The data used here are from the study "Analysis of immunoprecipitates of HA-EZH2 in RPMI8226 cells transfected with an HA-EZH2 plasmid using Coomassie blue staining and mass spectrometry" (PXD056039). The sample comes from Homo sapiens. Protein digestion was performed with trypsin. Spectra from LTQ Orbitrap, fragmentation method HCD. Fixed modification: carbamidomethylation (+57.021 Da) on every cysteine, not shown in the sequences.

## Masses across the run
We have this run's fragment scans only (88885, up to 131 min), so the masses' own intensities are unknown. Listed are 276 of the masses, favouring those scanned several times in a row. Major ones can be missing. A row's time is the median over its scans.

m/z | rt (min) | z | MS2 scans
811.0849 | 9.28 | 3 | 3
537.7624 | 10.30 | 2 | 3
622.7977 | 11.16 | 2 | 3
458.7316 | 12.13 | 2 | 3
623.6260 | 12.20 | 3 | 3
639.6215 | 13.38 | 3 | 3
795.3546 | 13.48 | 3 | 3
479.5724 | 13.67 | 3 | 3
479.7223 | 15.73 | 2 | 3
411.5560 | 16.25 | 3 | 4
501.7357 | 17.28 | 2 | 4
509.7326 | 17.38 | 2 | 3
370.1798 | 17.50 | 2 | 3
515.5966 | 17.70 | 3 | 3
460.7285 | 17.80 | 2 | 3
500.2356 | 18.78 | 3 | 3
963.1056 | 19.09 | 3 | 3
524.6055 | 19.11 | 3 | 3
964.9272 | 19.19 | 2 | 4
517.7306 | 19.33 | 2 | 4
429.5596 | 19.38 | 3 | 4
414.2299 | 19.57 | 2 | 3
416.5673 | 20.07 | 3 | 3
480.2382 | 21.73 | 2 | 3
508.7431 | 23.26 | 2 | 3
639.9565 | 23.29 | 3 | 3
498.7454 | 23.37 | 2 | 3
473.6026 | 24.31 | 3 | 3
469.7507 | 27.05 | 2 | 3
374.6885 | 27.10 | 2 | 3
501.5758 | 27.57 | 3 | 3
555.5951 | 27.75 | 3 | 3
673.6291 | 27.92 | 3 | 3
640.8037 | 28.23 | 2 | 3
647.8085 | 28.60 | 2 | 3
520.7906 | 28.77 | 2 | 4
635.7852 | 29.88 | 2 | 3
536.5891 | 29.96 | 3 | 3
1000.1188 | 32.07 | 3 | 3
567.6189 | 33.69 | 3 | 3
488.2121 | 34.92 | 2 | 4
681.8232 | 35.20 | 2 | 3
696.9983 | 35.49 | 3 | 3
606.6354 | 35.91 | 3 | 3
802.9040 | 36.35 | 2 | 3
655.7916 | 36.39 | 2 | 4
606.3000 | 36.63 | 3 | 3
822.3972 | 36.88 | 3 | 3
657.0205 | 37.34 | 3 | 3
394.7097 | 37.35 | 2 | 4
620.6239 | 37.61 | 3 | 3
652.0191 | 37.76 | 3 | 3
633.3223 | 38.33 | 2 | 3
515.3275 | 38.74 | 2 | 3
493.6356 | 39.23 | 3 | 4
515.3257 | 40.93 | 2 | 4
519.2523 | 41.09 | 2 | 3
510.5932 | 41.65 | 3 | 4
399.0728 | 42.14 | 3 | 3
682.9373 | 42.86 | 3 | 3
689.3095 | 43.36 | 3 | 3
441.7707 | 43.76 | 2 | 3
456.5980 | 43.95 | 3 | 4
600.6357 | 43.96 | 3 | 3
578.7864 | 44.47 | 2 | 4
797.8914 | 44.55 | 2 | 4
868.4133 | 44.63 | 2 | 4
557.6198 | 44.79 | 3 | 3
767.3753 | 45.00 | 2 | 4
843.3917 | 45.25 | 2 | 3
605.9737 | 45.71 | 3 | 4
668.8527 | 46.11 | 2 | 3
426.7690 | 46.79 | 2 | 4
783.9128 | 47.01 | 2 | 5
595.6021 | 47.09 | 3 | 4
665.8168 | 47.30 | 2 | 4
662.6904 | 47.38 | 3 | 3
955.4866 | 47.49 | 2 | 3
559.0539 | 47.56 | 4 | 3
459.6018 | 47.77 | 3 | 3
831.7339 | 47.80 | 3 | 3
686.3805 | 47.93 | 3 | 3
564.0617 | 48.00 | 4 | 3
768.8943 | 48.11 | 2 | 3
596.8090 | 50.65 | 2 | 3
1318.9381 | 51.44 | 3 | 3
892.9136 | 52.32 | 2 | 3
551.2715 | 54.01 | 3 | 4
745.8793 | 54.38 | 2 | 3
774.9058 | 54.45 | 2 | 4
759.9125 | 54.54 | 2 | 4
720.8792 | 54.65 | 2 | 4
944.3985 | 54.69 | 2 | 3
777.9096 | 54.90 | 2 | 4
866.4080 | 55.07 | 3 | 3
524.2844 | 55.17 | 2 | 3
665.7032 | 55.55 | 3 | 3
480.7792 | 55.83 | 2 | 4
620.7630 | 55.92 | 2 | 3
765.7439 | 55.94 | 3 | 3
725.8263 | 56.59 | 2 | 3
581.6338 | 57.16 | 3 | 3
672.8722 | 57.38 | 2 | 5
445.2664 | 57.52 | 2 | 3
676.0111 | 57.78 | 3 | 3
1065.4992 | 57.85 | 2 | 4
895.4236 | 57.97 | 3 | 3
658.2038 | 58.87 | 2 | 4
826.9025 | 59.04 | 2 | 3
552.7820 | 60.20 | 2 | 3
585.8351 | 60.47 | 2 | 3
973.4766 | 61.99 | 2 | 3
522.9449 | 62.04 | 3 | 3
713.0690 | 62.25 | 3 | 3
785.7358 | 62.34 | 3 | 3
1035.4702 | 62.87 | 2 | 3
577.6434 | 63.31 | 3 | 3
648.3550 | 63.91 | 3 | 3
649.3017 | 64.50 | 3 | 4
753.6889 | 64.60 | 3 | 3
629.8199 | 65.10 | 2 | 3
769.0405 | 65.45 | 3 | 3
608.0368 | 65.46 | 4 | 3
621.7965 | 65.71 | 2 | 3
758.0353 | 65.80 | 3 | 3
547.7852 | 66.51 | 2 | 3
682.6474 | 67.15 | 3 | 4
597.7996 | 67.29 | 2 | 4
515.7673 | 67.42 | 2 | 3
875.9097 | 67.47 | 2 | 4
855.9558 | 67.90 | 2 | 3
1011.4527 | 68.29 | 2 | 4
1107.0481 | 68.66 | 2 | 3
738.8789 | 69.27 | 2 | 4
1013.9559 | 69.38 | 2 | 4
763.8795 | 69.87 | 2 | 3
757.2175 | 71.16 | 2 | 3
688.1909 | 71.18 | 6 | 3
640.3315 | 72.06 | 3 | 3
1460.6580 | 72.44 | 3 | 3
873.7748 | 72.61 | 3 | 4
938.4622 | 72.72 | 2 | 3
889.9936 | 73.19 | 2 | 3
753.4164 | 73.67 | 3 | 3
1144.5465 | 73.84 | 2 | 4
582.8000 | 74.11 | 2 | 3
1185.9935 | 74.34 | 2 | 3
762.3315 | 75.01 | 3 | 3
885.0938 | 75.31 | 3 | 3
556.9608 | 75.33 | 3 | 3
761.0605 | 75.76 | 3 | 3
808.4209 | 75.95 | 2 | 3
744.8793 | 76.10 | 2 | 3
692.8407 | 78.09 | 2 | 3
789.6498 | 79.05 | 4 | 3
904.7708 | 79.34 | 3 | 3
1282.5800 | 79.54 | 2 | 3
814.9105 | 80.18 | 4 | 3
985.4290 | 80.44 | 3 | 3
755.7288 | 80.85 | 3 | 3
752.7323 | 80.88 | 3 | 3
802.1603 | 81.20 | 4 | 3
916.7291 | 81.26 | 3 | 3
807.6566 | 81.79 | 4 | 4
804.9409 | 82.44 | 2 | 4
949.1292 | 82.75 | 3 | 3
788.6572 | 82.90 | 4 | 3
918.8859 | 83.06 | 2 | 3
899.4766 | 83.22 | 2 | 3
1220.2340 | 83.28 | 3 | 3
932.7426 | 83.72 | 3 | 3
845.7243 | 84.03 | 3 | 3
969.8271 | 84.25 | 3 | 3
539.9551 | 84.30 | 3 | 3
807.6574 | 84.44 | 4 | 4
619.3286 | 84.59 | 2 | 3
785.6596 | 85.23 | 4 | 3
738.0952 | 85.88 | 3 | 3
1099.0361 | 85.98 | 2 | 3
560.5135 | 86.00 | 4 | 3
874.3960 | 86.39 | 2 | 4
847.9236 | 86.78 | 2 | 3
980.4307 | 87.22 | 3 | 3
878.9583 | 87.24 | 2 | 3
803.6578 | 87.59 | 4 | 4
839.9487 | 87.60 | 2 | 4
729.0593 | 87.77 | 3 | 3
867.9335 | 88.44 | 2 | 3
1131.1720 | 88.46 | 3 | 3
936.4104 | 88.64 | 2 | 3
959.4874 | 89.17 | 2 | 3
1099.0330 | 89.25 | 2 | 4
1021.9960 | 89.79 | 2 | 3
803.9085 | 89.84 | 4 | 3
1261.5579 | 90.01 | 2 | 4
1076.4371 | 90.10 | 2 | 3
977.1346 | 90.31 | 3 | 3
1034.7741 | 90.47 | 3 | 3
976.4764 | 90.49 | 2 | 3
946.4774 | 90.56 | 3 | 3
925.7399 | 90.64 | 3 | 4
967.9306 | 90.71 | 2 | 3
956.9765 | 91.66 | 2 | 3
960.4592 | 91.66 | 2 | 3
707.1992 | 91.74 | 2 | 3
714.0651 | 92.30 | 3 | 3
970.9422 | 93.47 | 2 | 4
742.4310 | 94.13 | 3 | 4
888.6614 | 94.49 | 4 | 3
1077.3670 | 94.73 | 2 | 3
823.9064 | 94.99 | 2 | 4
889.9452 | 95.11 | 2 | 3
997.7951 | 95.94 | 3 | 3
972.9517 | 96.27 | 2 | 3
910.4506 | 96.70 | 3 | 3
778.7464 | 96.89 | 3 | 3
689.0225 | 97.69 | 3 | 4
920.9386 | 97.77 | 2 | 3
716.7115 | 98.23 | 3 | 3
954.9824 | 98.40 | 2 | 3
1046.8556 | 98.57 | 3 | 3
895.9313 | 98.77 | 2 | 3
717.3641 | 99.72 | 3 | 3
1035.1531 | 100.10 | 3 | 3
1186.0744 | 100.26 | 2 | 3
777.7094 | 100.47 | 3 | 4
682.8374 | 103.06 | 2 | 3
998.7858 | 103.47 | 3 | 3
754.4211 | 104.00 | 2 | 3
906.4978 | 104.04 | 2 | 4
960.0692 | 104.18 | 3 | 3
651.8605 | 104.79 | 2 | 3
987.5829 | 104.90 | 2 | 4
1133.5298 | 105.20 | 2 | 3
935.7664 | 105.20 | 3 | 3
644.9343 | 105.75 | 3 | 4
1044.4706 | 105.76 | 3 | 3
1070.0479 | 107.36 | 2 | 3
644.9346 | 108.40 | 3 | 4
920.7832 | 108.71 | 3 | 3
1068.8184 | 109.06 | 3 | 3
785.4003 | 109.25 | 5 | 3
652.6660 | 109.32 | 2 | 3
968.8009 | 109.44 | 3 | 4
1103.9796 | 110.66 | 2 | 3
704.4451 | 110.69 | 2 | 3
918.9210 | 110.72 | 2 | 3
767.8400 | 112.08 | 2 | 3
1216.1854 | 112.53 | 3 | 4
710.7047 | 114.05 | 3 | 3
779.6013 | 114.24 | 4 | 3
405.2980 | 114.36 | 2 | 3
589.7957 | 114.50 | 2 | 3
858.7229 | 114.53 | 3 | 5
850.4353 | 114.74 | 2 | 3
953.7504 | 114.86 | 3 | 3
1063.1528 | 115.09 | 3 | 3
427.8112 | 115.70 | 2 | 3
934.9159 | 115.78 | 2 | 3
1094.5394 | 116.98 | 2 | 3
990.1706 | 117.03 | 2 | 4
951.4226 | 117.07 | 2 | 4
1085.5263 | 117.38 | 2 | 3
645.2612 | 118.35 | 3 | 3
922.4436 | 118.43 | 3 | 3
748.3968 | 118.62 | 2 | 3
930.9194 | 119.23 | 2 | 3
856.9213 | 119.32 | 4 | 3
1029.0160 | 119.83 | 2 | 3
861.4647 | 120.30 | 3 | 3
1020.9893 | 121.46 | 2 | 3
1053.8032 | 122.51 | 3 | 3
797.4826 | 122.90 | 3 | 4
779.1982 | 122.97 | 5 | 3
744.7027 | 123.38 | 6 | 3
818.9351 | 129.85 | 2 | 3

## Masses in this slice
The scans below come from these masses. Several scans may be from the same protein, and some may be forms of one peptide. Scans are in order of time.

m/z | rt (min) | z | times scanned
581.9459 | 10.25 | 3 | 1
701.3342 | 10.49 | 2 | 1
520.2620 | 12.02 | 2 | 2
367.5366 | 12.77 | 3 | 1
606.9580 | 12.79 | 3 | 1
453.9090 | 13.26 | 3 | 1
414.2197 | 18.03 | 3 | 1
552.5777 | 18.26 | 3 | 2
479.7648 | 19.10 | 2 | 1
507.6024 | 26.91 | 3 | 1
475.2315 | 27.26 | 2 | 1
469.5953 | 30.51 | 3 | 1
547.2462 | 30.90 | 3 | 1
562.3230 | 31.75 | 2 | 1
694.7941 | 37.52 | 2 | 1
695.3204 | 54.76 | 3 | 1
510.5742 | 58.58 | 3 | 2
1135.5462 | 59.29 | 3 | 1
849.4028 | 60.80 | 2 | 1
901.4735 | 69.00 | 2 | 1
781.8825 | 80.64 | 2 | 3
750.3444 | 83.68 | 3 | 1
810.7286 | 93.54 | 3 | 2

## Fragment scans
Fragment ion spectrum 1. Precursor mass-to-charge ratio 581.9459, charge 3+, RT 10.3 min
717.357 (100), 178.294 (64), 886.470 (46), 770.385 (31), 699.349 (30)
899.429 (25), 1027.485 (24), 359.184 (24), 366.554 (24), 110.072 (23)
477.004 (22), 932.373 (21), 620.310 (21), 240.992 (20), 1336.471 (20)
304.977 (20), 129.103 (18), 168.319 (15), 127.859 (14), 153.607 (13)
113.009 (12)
Candidate: ADREVQAEQPSSSSPR [0.90]
From: RNA-binding motif protein, X-linked 2 (RBMX2, Q9Y388)
Annotated peaks: 620.310 is y6, 717.357 is y7, 359.184 is y7++, 699.349 is b6, 770.385 is b7, 899.429 is b8, 1027.485 is b9

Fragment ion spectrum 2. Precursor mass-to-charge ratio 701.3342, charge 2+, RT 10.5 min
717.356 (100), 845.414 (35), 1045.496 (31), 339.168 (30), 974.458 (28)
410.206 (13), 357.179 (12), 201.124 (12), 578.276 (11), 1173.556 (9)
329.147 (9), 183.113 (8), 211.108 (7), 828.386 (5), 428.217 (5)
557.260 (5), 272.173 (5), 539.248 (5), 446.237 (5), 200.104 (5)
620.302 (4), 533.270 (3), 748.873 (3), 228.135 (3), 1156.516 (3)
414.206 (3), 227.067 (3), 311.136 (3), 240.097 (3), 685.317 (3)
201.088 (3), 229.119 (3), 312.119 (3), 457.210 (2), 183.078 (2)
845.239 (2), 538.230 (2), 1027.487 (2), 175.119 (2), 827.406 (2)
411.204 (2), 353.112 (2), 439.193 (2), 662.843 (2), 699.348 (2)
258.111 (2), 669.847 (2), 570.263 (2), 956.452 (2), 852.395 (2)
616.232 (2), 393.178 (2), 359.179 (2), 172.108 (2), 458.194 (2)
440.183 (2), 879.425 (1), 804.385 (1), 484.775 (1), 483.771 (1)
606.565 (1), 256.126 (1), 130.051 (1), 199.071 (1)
Relative to scan 1, the neutral mass is about 342.16 Da lighter. Shared peaks include that scan's y6, y7 and y7++. Moved by the same mass: that scan's b6 to 357.179 (b3 here), b7 to 428.217 (b4 here), b8 to 557.260 (b5 here), b9 to 685.317 (b6 here).
Candidate: EVQAEQPSSSSPR [0.99]
From: RNA-binding motif protein, X-linked 2 (RBMX2, Q9Y388)
Annotated peaks: 175.119 is y1, 272.173 is y2, 446.237 is y4, 533.270 is y5, 620.302 is y6, 717.356 is y7, 359.179 is y7++, 845.414 is y8, 974.458 is y9, 1045.496 is y10, 1173.556 is y11, 229.119 is b2, 357.179 is b3, 428.217 is b4, 557.260 is b5, 685.317 is b6, 699.348 is y7-H2O, 827.406 is y8-H2O, 828.386 is y8-NH3, 414.206 is y8-H2O++, 956.452 is y9-H2O, 1027.487 is y10-H2O, 578.276 is y11-H2O++, 211.108 is b2-H2O, 339.168 is b3-H2O, 410.206 is b4-H2O, 539.248 is b5-H2O, 201.124 is a2, 172.108 is internal-QA-CO, 183.078 is internal-AE-H2O, 200.104 is internal-QA, 201.088 is internal-AE, 228.135 is internal-VQ, 240.097 is internal-EQ-H2O, 258.111 is internal-EQ, 311.136 is internal-QAE-H2O, 329.147 is internal-QAE, 457.210 is internal-QAEQ

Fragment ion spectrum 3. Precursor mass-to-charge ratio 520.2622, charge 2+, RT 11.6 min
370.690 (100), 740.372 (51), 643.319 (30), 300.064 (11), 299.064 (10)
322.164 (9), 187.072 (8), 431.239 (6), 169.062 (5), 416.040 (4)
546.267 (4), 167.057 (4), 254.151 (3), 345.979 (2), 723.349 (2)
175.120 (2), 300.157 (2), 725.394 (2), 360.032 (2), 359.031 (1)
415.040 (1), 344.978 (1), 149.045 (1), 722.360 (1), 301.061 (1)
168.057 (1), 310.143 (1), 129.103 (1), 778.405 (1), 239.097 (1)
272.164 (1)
Candidate: EGIPPDQQR [0.99]
From: Ubiquitin-ribosomal protein eL40 fusion protein (UBA52, P62987) (or a close relative)
Annotated peaks: 175.120 is y1, 431.239 is y3, 546.267 is y4, 643.319 is y5, 322.164 is y5++, 740.372 is y6, 370.690 is y6++, 187.072 is b2, 300.157 is b3, 722.360 is y6-H2O, 723.349 is y6-NH3, 169.062 is b2-H2O, 272.164 is a3, 310.143 is internal-PPD

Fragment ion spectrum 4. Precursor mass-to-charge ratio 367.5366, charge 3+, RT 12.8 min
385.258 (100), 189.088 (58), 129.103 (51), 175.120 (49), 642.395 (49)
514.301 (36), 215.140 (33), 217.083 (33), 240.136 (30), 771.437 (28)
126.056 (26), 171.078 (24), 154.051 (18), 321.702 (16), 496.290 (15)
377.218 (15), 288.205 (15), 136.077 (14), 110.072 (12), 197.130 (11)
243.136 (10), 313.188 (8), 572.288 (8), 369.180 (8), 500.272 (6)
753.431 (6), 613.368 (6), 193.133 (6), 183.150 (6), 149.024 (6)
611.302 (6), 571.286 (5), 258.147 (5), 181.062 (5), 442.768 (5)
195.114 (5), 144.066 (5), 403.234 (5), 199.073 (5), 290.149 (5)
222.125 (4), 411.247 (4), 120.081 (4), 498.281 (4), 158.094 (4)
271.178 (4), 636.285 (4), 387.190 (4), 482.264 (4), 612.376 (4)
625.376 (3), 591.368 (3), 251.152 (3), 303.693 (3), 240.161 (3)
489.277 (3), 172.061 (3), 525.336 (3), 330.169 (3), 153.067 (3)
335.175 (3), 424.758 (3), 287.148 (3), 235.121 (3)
Candidate: SELEKEPLR [0.99]
From: Pleckstrin homology domain-containing family A member 1 (PLEKHA1, Q9HB21)
Annotated peaks: 175.120 is y1, 288.205 is y2, 385.258 is y3, 193.133 is y3++, 514.301 is y4, 642.395 is y5, 321.702 is y5++, 771.437 is y6, 442.768 is y7++, 217.083 is b2, 330.169 is b3, 158.094 is y1-NH3, 271.178 is y2-NH3, 496.290 is y4-H2O, 625.376 is y5-NH3, 313.188 is y5-NH3++, 753.431 is y6-H2O, 377.218 is y6-H2O++, 498.281 is y8-H2O++, 199.073 is b2-H2O, 189.088 is a2, 215.140 is internal-EL-CO, 240.136 is internal-EK-H2O, 243.136 is internal-EL, 258.147 is internal-EK, 369.180 is internal-EKE-H2O, 387.190 is internal-EKE, 500.272 is internal-ELEK

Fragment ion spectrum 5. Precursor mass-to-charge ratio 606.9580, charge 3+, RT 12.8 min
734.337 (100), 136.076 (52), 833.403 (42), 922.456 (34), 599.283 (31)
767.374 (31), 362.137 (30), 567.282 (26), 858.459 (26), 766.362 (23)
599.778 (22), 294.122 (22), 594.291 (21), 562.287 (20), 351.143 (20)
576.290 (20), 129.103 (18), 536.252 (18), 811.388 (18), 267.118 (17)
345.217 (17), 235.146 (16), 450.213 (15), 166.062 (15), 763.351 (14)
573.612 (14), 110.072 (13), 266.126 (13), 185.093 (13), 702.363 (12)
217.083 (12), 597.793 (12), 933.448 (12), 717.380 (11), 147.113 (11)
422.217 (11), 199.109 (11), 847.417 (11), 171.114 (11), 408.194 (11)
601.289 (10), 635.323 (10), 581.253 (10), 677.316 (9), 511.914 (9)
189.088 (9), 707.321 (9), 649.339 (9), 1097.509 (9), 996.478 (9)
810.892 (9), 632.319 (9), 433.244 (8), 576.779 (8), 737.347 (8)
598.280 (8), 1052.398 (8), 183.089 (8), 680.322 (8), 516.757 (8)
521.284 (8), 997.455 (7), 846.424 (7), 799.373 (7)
Candidate: TPSPSLSESSEDEKPTK [0.90]
From: RNA-binding motif protein, X-linked 2 (RBMX2, Q9Y388)
Annotated peaks: 147.113 is y1, 345.217 is y3, 717.380 is y6, 846.424 is y7, 933.448 is y8, 767.374 is y14++, 511.914 is y14+++, 810.892 is y15++, 199.109 is b2, 799.373 is b8, 129.103 is y1-H2O, 171.114 is a2, 601.289 is precursor-NH3+++

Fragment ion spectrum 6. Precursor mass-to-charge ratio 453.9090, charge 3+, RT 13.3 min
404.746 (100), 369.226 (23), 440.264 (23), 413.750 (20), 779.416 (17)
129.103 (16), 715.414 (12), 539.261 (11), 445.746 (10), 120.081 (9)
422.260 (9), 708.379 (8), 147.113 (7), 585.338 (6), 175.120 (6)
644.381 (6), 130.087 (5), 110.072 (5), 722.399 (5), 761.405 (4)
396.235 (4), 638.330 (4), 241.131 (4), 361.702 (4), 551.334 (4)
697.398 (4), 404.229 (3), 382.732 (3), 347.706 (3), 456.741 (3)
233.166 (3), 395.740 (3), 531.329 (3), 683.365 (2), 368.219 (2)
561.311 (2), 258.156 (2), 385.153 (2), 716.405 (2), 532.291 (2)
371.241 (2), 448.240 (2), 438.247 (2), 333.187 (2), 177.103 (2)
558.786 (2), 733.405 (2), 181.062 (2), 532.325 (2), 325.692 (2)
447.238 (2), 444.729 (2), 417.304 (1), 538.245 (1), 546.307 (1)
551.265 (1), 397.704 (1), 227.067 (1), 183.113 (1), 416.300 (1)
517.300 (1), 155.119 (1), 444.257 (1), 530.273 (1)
Candidate: TIRVDHVSNYR [0.90]
From: RNA-binding motif protein, X-linked 2 (RBMX2, Q9Y388)
Annotated peaks: 175.120 is y1, 539.261 is y4, 638.330 is y5, 371.241 is b3, 585.338 is b5, 722.399 is b6, 361.702 is b6++, 445.746 is b8-H2O++, 448.240 is precursor-NH3+++, 110.072 is imm(H)
Probable second peptide in the scan: KAFM(ox)GPLK, 2+, precursor 454.26. Ions: 147.113 is y1, 551.265 is b5, 561.311 is y5, 708.379 is y6, 761.405 is b7, 779.416 is y7

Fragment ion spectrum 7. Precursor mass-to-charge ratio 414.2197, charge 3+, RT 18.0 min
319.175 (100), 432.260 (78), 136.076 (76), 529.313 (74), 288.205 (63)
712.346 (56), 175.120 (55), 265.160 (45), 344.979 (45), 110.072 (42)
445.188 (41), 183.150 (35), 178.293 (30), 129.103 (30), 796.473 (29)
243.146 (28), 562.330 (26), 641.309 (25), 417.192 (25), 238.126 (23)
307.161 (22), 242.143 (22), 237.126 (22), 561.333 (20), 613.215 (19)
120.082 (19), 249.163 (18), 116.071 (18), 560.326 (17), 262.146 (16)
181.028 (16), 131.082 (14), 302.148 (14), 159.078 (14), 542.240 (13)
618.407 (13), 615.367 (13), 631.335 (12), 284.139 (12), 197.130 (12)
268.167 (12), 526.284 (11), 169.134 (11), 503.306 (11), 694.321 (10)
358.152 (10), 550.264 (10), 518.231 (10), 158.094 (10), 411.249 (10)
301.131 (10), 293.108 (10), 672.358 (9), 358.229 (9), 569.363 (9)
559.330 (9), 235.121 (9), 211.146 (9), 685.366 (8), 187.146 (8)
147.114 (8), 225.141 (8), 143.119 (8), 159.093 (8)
Candidate: SGYHPVAPLGSR [0.99]
From: tRNA N(3)-cytidine methyltransferase METTL8, mitochondrial (METTL8, Q9H825)
Annotated peaks: 175.120 is y1, 319.175 is y3, 432.260 is y4, 529.313 is y5, 265.160 is y5++, 796.473 is y8, 445.188 is b4, 542.240 is b5, 641.309 is b6, 712.346 is b7, 158.094 is y1-NH3, 302.148 is y3-NH3, 417.192 is a4, 169.134 is internal-PV-CO, 183.150 is internal-PL-CO, 197.130 is internal-PV, 211.146 is internal-PL, 235.121 is internal-HP, 268.167 is internal-PVA, 301.131 is internal-YH, 358.152 is internal-GYH, 110.072 is imm(H), 136.076 is imm(Y)

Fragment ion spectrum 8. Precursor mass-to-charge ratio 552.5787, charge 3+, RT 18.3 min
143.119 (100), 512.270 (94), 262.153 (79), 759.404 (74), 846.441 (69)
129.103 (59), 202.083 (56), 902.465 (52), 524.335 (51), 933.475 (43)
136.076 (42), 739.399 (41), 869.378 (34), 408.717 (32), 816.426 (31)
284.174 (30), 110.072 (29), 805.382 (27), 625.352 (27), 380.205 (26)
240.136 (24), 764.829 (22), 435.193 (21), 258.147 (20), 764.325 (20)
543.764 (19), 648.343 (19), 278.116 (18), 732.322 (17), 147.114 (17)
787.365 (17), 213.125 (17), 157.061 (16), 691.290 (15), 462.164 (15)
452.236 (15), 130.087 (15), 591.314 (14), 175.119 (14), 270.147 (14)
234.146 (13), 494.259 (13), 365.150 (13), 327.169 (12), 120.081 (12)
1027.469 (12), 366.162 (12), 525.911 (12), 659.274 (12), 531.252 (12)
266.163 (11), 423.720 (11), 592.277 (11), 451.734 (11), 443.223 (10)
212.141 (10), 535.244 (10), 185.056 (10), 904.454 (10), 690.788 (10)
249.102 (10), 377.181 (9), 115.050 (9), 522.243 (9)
Candidate: KFMDQHPEM(ox)DFSK [0.90]
From: Nuclear migration protein nudC (NUDC, Q9Y266)
Annotated peaks: 147.114 is y1, 234.146 is y2, 869.378 is y7, 435.193 is y7++, 690.788 is y11++, 764.325 is y12++, 522.243 is b4, 787.365 is b6, 129.103 is y1-H2O, 130.087 is y1-NH3, 805.382 is y7-CH4SO, 732.322 is y12-CH4SO++, 531.252 is precursor-CH4SO+++, 110.072 is imm(H), 120.081 is imm(F), 691.290 is y11++ isotope, 764.829 is y12++ isotope

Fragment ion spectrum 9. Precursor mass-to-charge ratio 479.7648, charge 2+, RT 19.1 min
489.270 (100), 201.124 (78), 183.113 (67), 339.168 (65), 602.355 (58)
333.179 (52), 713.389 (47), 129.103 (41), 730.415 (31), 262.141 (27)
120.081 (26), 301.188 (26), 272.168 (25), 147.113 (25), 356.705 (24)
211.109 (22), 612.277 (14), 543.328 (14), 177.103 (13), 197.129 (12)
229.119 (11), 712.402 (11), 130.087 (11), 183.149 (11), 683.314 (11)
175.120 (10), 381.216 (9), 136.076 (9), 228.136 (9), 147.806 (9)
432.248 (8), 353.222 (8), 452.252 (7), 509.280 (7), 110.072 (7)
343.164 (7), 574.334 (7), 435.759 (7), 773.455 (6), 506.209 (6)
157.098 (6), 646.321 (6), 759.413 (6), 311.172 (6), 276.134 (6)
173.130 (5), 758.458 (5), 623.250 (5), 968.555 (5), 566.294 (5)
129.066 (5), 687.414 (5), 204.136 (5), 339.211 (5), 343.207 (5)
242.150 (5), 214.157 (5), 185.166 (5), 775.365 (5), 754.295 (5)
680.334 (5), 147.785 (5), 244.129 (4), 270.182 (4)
Candidate: EVQLGVADK [0.99]
From: RNA-binding motif protein, X-linked 2 (RBMX2, Q9Y388)
Annotated peaks: 147.113 is y1, 262.141 is y2, 333.179 is y3, 432.248 is y4, 489.270 is y5, 602.355 is y6, 730.415 is y7, 229.119 is b2, 129.103 is y1-H2O, 130.087 is y1-NH3, 244.129 is y2-H2O, 712.402 is y7-H2O, 713.389 is y7-NH3, 356.705 is y7-H2O++, 211.109 is b2-H2O, 339.168 is b3-H2O, 452.252 is b4-H2O, 509.280 is b5-H2O, 201.124 is a2, 157.098 is internal-GV, 214.157 is internal-QL-CO, 228.136 is internal-VQ, 242.150 is internal-QL, 270.182 is internal-LGV, 343.164 is internal-GVAD

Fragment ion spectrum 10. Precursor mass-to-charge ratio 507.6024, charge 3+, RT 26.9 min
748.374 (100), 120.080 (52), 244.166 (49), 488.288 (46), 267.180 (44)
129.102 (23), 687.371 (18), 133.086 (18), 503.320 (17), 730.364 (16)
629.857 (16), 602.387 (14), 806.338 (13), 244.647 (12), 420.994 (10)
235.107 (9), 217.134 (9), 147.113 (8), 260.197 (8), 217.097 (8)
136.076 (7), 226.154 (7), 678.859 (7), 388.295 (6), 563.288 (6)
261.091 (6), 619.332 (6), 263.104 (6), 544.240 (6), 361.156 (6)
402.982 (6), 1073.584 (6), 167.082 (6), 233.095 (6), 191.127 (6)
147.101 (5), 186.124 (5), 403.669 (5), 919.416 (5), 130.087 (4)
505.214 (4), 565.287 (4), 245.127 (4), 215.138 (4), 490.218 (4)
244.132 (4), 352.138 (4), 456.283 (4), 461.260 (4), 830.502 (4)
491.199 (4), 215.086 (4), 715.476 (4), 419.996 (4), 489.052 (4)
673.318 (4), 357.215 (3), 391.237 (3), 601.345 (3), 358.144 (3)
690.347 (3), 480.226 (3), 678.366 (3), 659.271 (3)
Candidate: FDGKNEDLVDKIK [0.99]
From: Ubiquitin thioesterase otulin (OTULIN, Q96BN8)
Annotated peaks: 147.113 is y1, 260.197 is y2, 388.295 is y3, 503.320 is y4, 602.387 is y5, 715.476 is y6, 830.502 is y7, 1073.584 is y9, 601.345 is y10++, 629.857 is y11++, 687.371 is y12++, 263.104 is b2, 806.338 is b7, 403.669 is b7++, 919.416 is b8, 129.102 is y1-H2O, 130.087 is y1-NH3, 678.366 is y12-H2O++, 678.859 is y12-NH3++, 235.107 is a2, 357.215 is internal-DKI, 456.283 is internal-LVDK, 120.080 is imm(F)

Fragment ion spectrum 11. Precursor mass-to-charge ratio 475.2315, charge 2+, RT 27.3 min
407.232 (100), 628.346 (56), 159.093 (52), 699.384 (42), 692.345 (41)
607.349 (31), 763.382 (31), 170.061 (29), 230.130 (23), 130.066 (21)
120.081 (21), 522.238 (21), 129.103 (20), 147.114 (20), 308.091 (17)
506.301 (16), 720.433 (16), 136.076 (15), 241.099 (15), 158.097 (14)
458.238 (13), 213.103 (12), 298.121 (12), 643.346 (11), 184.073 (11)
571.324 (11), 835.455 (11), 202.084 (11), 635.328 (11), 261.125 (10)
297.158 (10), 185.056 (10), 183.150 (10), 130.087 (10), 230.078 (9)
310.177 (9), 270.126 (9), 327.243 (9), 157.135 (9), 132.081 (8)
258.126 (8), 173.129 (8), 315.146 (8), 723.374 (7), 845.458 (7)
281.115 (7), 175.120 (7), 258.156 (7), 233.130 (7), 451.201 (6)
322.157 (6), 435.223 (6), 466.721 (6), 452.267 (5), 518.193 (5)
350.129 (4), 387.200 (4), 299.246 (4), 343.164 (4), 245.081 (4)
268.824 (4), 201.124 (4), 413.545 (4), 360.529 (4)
Candidate: WAGLAEM(ox)R [0.99]
From: Ubiquitin thioesterase otulin (OTULIN, Q96BN8)
Annotated peaks: 175.120 is y1, 322.157 is y2, 451.201 is y3, 522.238 is y4, 635.328 is y5, 692.345 is y6, 763.382 is y7, 258.126 is b2, 315.146 is b3, 258.156 is y2-CH4SO, 387.200 is y3-CH4SO, 458.238 is y4-CH4SO, 571.324 is y5-CH4SO, 628.346 is y6-CH4SO, 699.384 is y7-CH4SO, 230.130 is a2, 466.721 is precursor-NH3++, 159.093 is imm(W)

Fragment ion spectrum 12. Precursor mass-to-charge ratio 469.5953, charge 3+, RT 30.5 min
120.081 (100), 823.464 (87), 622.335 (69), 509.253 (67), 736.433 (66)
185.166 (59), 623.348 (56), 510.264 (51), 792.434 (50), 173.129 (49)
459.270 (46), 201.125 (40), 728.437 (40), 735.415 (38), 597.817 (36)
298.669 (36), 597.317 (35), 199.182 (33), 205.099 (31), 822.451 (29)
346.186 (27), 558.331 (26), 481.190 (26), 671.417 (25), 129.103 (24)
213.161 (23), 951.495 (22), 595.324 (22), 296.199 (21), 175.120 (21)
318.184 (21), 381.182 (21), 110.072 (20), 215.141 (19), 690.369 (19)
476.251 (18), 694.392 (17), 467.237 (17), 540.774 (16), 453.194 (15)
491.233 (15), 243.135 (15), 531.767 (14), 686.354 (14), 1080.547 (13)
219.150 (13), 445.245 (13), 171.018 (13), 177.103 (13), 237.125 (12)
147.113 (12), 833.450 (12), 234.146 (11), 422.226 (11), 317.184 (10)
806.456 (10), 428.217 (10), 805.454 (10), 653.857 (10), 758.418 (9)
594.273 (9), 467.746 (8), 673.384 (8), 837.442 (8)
Candidate: VLLEEQVKYER via the M+1 peak [0.99]
From: tRNA N(3)-cytidine methyltransferase METTL8, mitochondrial (METTL8, Q9H825)
Annotated peaks: 175.120 is y1, 595.324 is y4, 694.392 is y5, 822.451 is y6, 951.495 is y7, 476.251 is y7++, 1080.547 is y8, 540.774 is y8++, 597.317 is y9++, 653.857 is y10++, 213.161 is b2, 531.767 is y8-H2O++, 185.166 is a2, 597.817 is y9++ isotope

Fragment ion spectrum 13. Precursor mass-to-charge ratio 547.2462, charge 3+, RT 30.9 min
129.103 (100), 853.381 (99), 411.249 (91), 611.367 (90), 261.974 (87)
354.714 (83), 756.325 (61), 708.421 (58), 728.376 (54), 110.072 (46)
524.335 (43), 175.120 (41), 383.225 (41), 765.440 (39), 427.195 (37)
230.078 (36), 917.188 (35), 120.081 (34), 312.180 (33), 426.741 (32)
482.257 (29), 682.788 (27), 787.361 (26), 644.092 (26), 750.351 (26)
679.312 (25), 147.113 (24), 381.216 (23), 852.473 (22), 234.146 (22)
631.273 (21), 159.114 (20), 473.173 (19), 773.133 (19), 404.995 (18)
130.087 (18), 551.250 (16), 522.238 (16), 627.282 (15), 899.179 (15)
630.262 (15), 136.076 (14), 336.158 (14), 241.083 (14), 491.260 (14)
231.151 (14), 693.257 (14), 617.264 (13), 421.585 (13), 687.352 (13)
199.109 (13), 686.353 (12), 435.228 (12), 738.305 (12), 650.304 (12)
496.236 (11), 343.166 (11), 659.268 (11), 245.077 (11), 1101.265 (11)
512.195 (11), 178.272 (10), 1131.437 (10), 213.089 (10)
Relative to scan 8, the neutral mass is about 16.00 Da lighter. Recurring here: that scan's b4, b6, y1 and y2. Shifted by that mass, divided by the ion's charge: that scan's y7 to 853.381, y7++ to 427.195, y11++ to 682.788.
Candidate: KFMDQHPEMDFSK [0.99]
From: Nuclear migration protein nudC (NUDC, Q9Y266)
Annotated peaks: 147.113 is y1, 234.146 is y2, 381.216 is y3, 496.236 is y4, 627.282 is y5, 756.325 is y6, 853.381 is y7, 427.195 is y7++, 617.264 is y10++, 682.788 is y11++, 522.238 is b4, 650.304 is b5, 787.361 is b6, 630.262 is b10++, 129.103 is y1-H2O, 130.087 is y1-NH3, 738.305 is y6-H2O, 473.173 is internal-PEMD, 512.195 is internal-MDQH, 110.072 is imm(H), 120.081 is imm(F)

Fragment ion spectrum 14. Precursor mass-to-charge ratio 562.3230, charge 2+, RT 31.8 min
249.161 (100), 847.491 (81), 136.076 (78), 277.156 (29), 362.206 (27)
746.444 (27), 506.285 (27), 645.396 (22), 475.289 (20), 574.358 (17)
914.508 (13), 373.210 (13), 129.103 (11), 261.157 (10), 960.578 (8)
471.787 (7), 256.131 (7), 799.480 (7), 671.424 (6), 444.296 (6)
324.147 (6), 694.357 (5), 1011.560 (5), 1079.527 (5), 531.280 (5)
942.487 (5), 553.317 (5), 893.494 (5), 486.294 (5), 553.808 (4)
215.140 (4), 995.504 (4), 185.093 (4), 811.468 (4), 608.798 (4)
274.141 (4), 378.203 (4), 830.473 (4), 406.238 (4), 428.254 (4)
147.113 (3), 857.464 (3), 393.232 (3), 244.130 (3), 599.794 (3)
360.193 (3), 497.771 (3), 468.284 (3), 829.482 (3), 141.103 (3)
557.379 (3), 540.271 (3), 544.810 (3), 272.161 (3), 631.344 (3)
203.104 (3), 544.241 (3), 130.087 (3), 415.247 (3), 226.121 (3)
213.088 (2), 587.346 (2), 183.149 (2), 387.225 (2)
Candidate: YLTTAVITNK [0.99]
From: Eukaryotic translation initiation factor 3 subunit E (EIF3E, P60228)
Annotated peaks: 147.113 is y1, 261.157 is y2, 362.206 is y3, 475.289 is y4, 574.358 is y5, 645.396 is y6, 746.444 is y7, 847.491 is y8, 960.578 is y9, 277.156 is b2, 378.203 is b3, 129.103 is y1-H2O, 130.087 is y1-NH3, 244.130 is y2-NH3, 829.482 is y8-H2O, 830.473 is y8-NH3, 415.247 is y8-H2O++, 471.787 is y9-H2O++, 360.193 is b3-H2O, 631.344 is b6-H2O, 249.161 is a2, 553.317 is precursor-H2O++, 553.808 is precursor-NH3++, 185.093 is internal-TT-H2O, 203.104 is internal-TT, 215.140 is internal-LT, 256.131 is internal-TTA-H2O, 272.161 is internal-TAV, 274.141 is internal-TTA, 373.210 is internal-TTAV, 387.225 is internal-LTTA, 428.254 is internal-VITN, 136.076 is imm(Y)

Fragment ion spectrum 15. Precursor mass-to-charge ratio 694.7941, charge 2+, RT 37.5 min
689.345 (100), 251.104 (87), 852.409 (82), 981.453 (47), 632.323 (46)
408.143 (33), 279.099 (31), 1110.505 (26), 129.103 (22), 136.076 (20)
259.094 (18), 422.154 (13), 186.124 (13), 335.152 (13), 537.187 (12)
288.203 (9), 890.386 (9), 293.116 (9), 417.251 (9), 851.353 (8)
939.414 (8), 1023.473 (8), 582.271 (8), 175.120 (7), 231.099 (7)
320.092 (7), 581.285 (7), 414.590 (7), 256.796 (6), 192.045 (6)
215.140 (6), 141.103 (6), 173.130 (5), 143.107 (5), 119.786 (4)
Candidate: DYEEYGPSICR [0.99]
From: Actin-related protein 3B (ACTR3B, Q9P1U1)
Annotated peaks: 175.120 is y1, 335.152 is y2, 632.323 is y5, 689.345 is y6, 852.409 is y7, 981.453 is y8, 1110.505 is y9, 279.099 is b2, 408.143 is b3, 537.187 is b4, 251.104 is a2, 231.099 is internal-EE-CO, 259.094 is internal-EE, 293.116 is internal-YE, 136.076 is imm(Y)

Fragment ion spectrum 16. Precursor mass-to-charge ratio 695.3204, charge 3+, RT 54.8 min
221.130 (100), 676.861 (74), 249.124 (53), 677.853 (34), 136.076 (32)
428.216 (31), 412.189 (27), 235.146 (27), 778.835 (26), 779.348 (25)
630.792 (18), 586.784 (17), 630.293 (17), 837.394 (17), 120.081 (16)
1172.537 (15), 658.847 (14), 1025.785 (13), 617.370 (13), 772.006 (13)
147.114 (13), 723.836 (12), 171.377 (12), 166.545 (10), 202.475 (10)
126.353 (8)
Candidate: TFYVQADSPEEM(ox)HSWIK [0.90]
From: Pleckstrin homology domain-containing family A member 1 (PLEKHA1, Q9HB21)
Annotated peaks: 147.114 is y1, 1172.537 is y9, 630.293 is y10++, 249.124 is b2, 412.189 is b3, 778.835 is y13-NH3++, 221.130 is a2, 120.081 is imm(F), 136.076 is imm(Y), 630.792 is y10++ isotope

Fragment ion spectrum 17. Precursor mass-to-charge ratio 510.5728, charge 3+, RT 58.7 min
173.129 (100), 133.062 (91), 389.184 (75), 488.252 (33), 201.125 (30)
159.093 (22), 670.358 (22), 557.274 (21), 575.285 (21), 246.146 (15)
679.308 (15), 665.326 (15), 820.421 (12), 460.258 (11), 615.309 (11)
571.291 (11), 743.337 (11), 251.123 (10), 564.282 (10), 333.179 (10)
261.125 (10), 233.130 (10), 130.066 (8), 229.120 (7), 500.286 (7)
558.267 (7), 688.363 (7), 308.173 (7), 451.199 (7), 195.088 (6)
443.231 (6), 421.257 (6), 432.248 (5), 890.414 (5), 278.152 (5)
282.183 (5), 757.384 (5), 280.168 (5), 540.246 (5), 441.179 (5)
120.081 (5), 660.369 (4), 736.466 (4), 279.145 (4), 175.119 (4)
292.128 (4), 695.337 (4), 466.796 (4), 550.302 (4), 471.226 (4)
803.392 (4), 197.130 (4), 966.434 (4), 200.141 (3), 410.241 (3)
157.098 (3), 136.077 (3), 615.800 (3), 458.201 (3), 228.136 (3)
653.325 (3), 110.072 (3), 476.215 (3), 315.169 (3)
Candidate: HGIIEDWDLM(ox)ER [0.90]
From: Actin-related protein 3B (ACTR3B, Q9P1U1)
Annotated peaks: 175.119 is y1, 451.199 is y3, 564.282 is y4, 679.308 is y5, 195.088 is b2, 308.173 is b3, 421.257 is b4, 550.302 is b5, 665.326 is b6, 966.434 is b8, 500.286 is y4-CH4SO, 615.309 is y5-CH4SO, 110.072 is imm(H), 159.093 is imm(W)

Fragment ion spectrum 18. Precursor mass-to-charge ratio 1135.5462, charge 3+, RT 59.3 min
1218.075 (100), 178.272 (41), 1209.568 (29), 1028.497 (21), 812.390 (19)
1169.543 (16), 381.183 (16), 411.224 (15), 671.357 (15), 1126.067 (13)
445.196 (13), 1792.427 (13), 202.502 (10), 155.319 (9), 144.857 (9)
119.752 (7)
Candidate: unassigned

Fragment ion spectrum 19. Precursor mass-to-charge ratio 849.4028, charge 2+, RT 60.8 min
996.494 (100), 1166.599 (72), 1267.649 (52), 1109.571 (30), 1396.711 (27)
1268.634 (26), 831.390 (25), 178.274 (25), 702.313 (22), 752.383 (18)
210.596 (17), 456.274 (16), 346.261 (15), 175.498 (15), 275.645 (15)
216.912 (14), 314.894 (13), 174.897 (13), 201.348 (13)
Candidate: GPM(ox)ETGLFPGSNATFR [0.90]
From: tRNA N(3)-cytidine methyltransferase METTL8, mitochondrial (METTL8, Q9H825)
Annotated peaks: 752.383 is y7, 996.494 is y9, 1109.571 is y10, 1166.599 is y11, 1267.649 is y12, 1396.711 is y13, 702.313 is b7

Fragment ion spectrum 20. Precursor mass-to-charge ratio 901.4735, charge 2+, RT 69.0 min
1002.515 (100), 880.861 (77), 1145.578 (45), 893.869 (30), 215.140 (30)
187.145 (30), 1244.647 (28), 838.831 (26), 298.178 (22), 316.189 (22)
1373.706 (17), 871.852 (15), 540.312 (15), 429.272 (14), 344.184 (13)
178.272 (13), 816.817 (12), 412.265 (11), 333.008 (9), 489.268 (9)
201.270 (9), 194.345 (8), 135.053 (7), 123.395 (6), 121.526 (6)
Candidate: TITLEVE(me)PSDTIENVK [0.40]; else anything else [0.60]
From: Ubiquitin-ribosomal protein eL40 fusion protein (UBA52, P62987) (or a close relative), if the peptide is right
Annotated peaks: 489.268 is y4, 1002.515 is y9, 1145.578 is y10, 1244.647 is y11, 215.140 is b2, 316.189 is b3, 429.272 is b4, 298.178 is b3-H2O, 540.312 is b5-H2O, 187.145 is a2, 344.184 is internal-TLE

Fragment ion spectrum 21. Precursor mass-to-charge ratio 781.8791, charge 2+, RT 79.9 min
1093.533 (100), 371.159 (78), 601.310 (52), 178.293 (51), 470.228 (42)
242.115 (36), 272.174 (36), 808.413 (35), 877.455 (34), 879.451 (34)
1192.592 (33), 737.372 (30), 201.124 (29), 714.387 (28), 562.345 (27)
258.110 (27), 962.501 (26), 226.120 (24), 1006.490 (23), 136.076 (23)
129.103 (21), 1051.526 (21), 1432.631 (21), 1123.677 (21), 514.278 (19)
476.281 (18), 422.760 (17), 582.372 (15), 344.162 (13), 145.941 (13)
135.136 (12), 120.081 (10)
Candidate: (ac)-AQEVSEYLSQNPR [0.99]
From: CDKN2A-interacting protein (CDKN2AIP, Q9NXV6)
Annotated peaks: 272.174 is y2, 514.278 is y4, 601.310 is y5, 714.387 is y6, 877.455 is y7, 1006.490 is y8, 1093.533 is y9, 1192.592 is y10, 242.115 is b2, 371.159 is b3, 470.228 is b4, 201.124 is internal-LS, 258.110 is internal-QE, 136.076 is imm(Y)

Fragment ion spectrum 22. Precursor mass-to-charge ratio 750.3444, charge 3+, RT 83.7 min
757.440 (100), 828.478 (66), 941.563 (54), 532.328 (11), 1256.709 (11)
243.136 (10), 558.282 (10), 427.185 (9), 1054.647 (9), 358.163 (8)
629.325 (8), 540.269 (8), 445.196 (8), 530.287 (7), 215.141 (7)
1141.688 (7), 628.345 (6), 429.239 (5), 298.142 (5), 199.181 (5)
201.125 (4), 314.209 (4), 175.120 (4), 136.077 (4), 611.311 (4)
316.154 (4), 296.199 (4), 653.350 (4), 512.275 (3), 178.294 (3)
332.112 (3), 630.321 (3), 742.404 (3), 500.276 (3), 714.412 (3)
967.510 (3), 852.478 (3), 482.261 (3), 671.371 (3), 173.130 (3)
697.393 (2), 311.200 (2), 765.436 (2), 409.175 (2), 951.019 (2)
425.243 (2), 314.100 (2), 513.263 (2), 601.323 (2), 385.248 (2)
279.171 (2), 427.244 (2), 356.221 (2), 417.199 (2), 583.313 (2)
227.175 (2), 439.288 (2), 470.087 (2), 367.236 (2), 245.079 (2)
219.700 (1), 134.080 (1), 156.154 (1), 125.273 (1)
Candidate: ILDSAPTGIKHDGTMCDTCR via the M+1 peak [0.45]; else anything else [0.55]
From: E3 ubiquitin-protein ligase MIB1 (MIB1, Q86YT6), if the peptide is right
Annotated peaks: 175.120 is y1, 227.175 is b2, 429.239 is b4, 500.276 is b5, 653.350 is b13++, 482.261 is b5-H2O, 199.181 is a2, 314.209 is a3

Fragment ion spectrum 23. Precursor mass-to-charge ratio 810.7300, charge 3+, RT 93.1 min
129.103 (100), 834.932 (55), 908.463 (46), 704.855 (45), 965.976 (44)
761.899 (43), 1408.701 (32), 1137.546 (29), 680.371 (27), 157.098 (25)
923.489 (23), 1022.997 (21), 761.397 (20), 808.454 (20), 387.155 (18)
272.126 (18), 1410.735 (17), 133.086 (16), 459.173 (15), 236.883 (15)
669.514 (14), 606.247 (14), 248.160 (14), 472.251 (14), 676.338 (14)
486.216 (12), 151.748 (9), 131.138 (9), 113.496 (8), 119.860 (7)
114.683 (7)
Candidate: GVDDLDFFIGDEAIDKPTYATK [0.99]
From: Actin-related protein 3B (ACTR3B, Q9P1U1)
Annotated peaks: 248.160 is y2, 680.371 is y6, 808.454 is y7, 923.489 is y8, 676.338 is y12++, 1408.701 is y13, 704.855 is y13++, 761.397 is y14++, 834.932 is y15++, 908.463 is y16++, 965.976 is y17++, 1137.546 is y20++, 157.098 is b2, 272.126 is b3, 387.155 is b4, 129.103 is a2, 459.173 is internal-DDLD

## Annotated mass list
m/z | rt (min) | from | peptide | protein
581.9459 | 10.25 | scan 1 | ADREVQAEQPSSSSPR | RBMX2
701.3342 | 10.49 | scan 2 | EVQAEQPSSSSPR | RBMX2
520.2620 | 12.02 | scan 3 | EGIPPDQQR | UBA52 (or a close relative)
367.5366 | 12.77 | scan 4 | SELEKEPLR | PLEKHA1
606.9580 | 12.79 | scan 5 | TPSPSLSESSEDEKPTK | RBMX2
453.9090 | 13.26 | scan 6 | TIRVDHVSNYR | RBMX2
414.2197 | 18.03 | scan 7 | SGYHPVAPLGSR | METTL8
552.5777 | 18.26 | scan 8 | KFMDQHPEM(ox)DFSK | NUDC
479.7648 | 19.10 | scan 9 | EVQLGVADK | RBMX2
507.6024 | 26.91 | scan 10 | FDGKNEDLVDKIK | OTULIN
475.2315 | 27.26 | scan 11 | WAGLAEM(ox)R | OTULIN
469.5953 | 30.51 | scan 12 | VLLEEQVKYER via the M+1 peak | METTL8
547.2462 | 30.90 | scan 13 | KFMDQHPEMDFSK | NUDC
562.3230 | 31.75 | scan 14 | YLTTAVITNK | EIF3E
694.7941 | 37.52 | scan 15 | DYEEYGPSICR | ACTR3B
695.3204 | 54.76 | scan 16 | TFYVQADSPEEM(ox)HSWIK | PLEKHA1
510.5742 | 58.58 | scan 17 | HGIIEDWDLM(ox)ER | ACTR3B
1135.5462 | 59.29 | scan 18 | unknown | -
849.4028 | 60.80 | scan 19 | GPM(ox)ETGLFPGSNATFR | METTL8
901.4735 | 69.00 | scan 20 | TITLEVE(me)PSDTIENVK (only a guess) | UBA52 (or a close relative), if the peptide is right
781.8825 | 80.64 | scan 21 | (ac)-AQEVSEYLSQNPR | CDKN2AIP
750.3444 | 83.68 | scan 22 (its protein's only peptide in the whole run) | ILDSAPTGIKHDGTMCDTCR via the M+1 peak (only a guess) | MIB1, if the peptide is right (rests on one peptide)
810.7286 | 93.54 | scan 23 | GVDDLDFFIGDEAIDKPTYATK | ACTR3B

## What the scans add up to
- Scans 1, 2, 5, 6 and 9: 5 peptides of RNA-binding motif protein, X-linked 2 (RBMX2, Q9Y388). These scans cover residues 17-25, 106-116, 140-156 and 175-190 of its 322 residues.
- Scans 4 and 16: 2 peptides of Pleckstrin homology domain-containing family A member 1 (PLEKHA1, Q9HB21). These scans cover residues 225-233 and 266-282 of its 404 residues.
- Scans 7, 12 and 19: 3 peptides of tRNA N(3)-cytidine methyltransferase METTL8, mitochondrial (METTL8, Q9H825). These scans cover residues 23-34, 73-83 and 184-199 of its 291 residues.
- Scans 10 and 11: 2 peptides of Ubiquitin thioesterase otulin (OTULIN, Q96BN8). These scans cover residues 177-189 and 199-206 of its 352 residues.
- Scans 15, 17 and 23: 3 peptides of Actin-related protein 3B (ACTR3B, Q9P1U1). These scans cover residues 54-75, 80-91 and 399-409 of its 418 residues.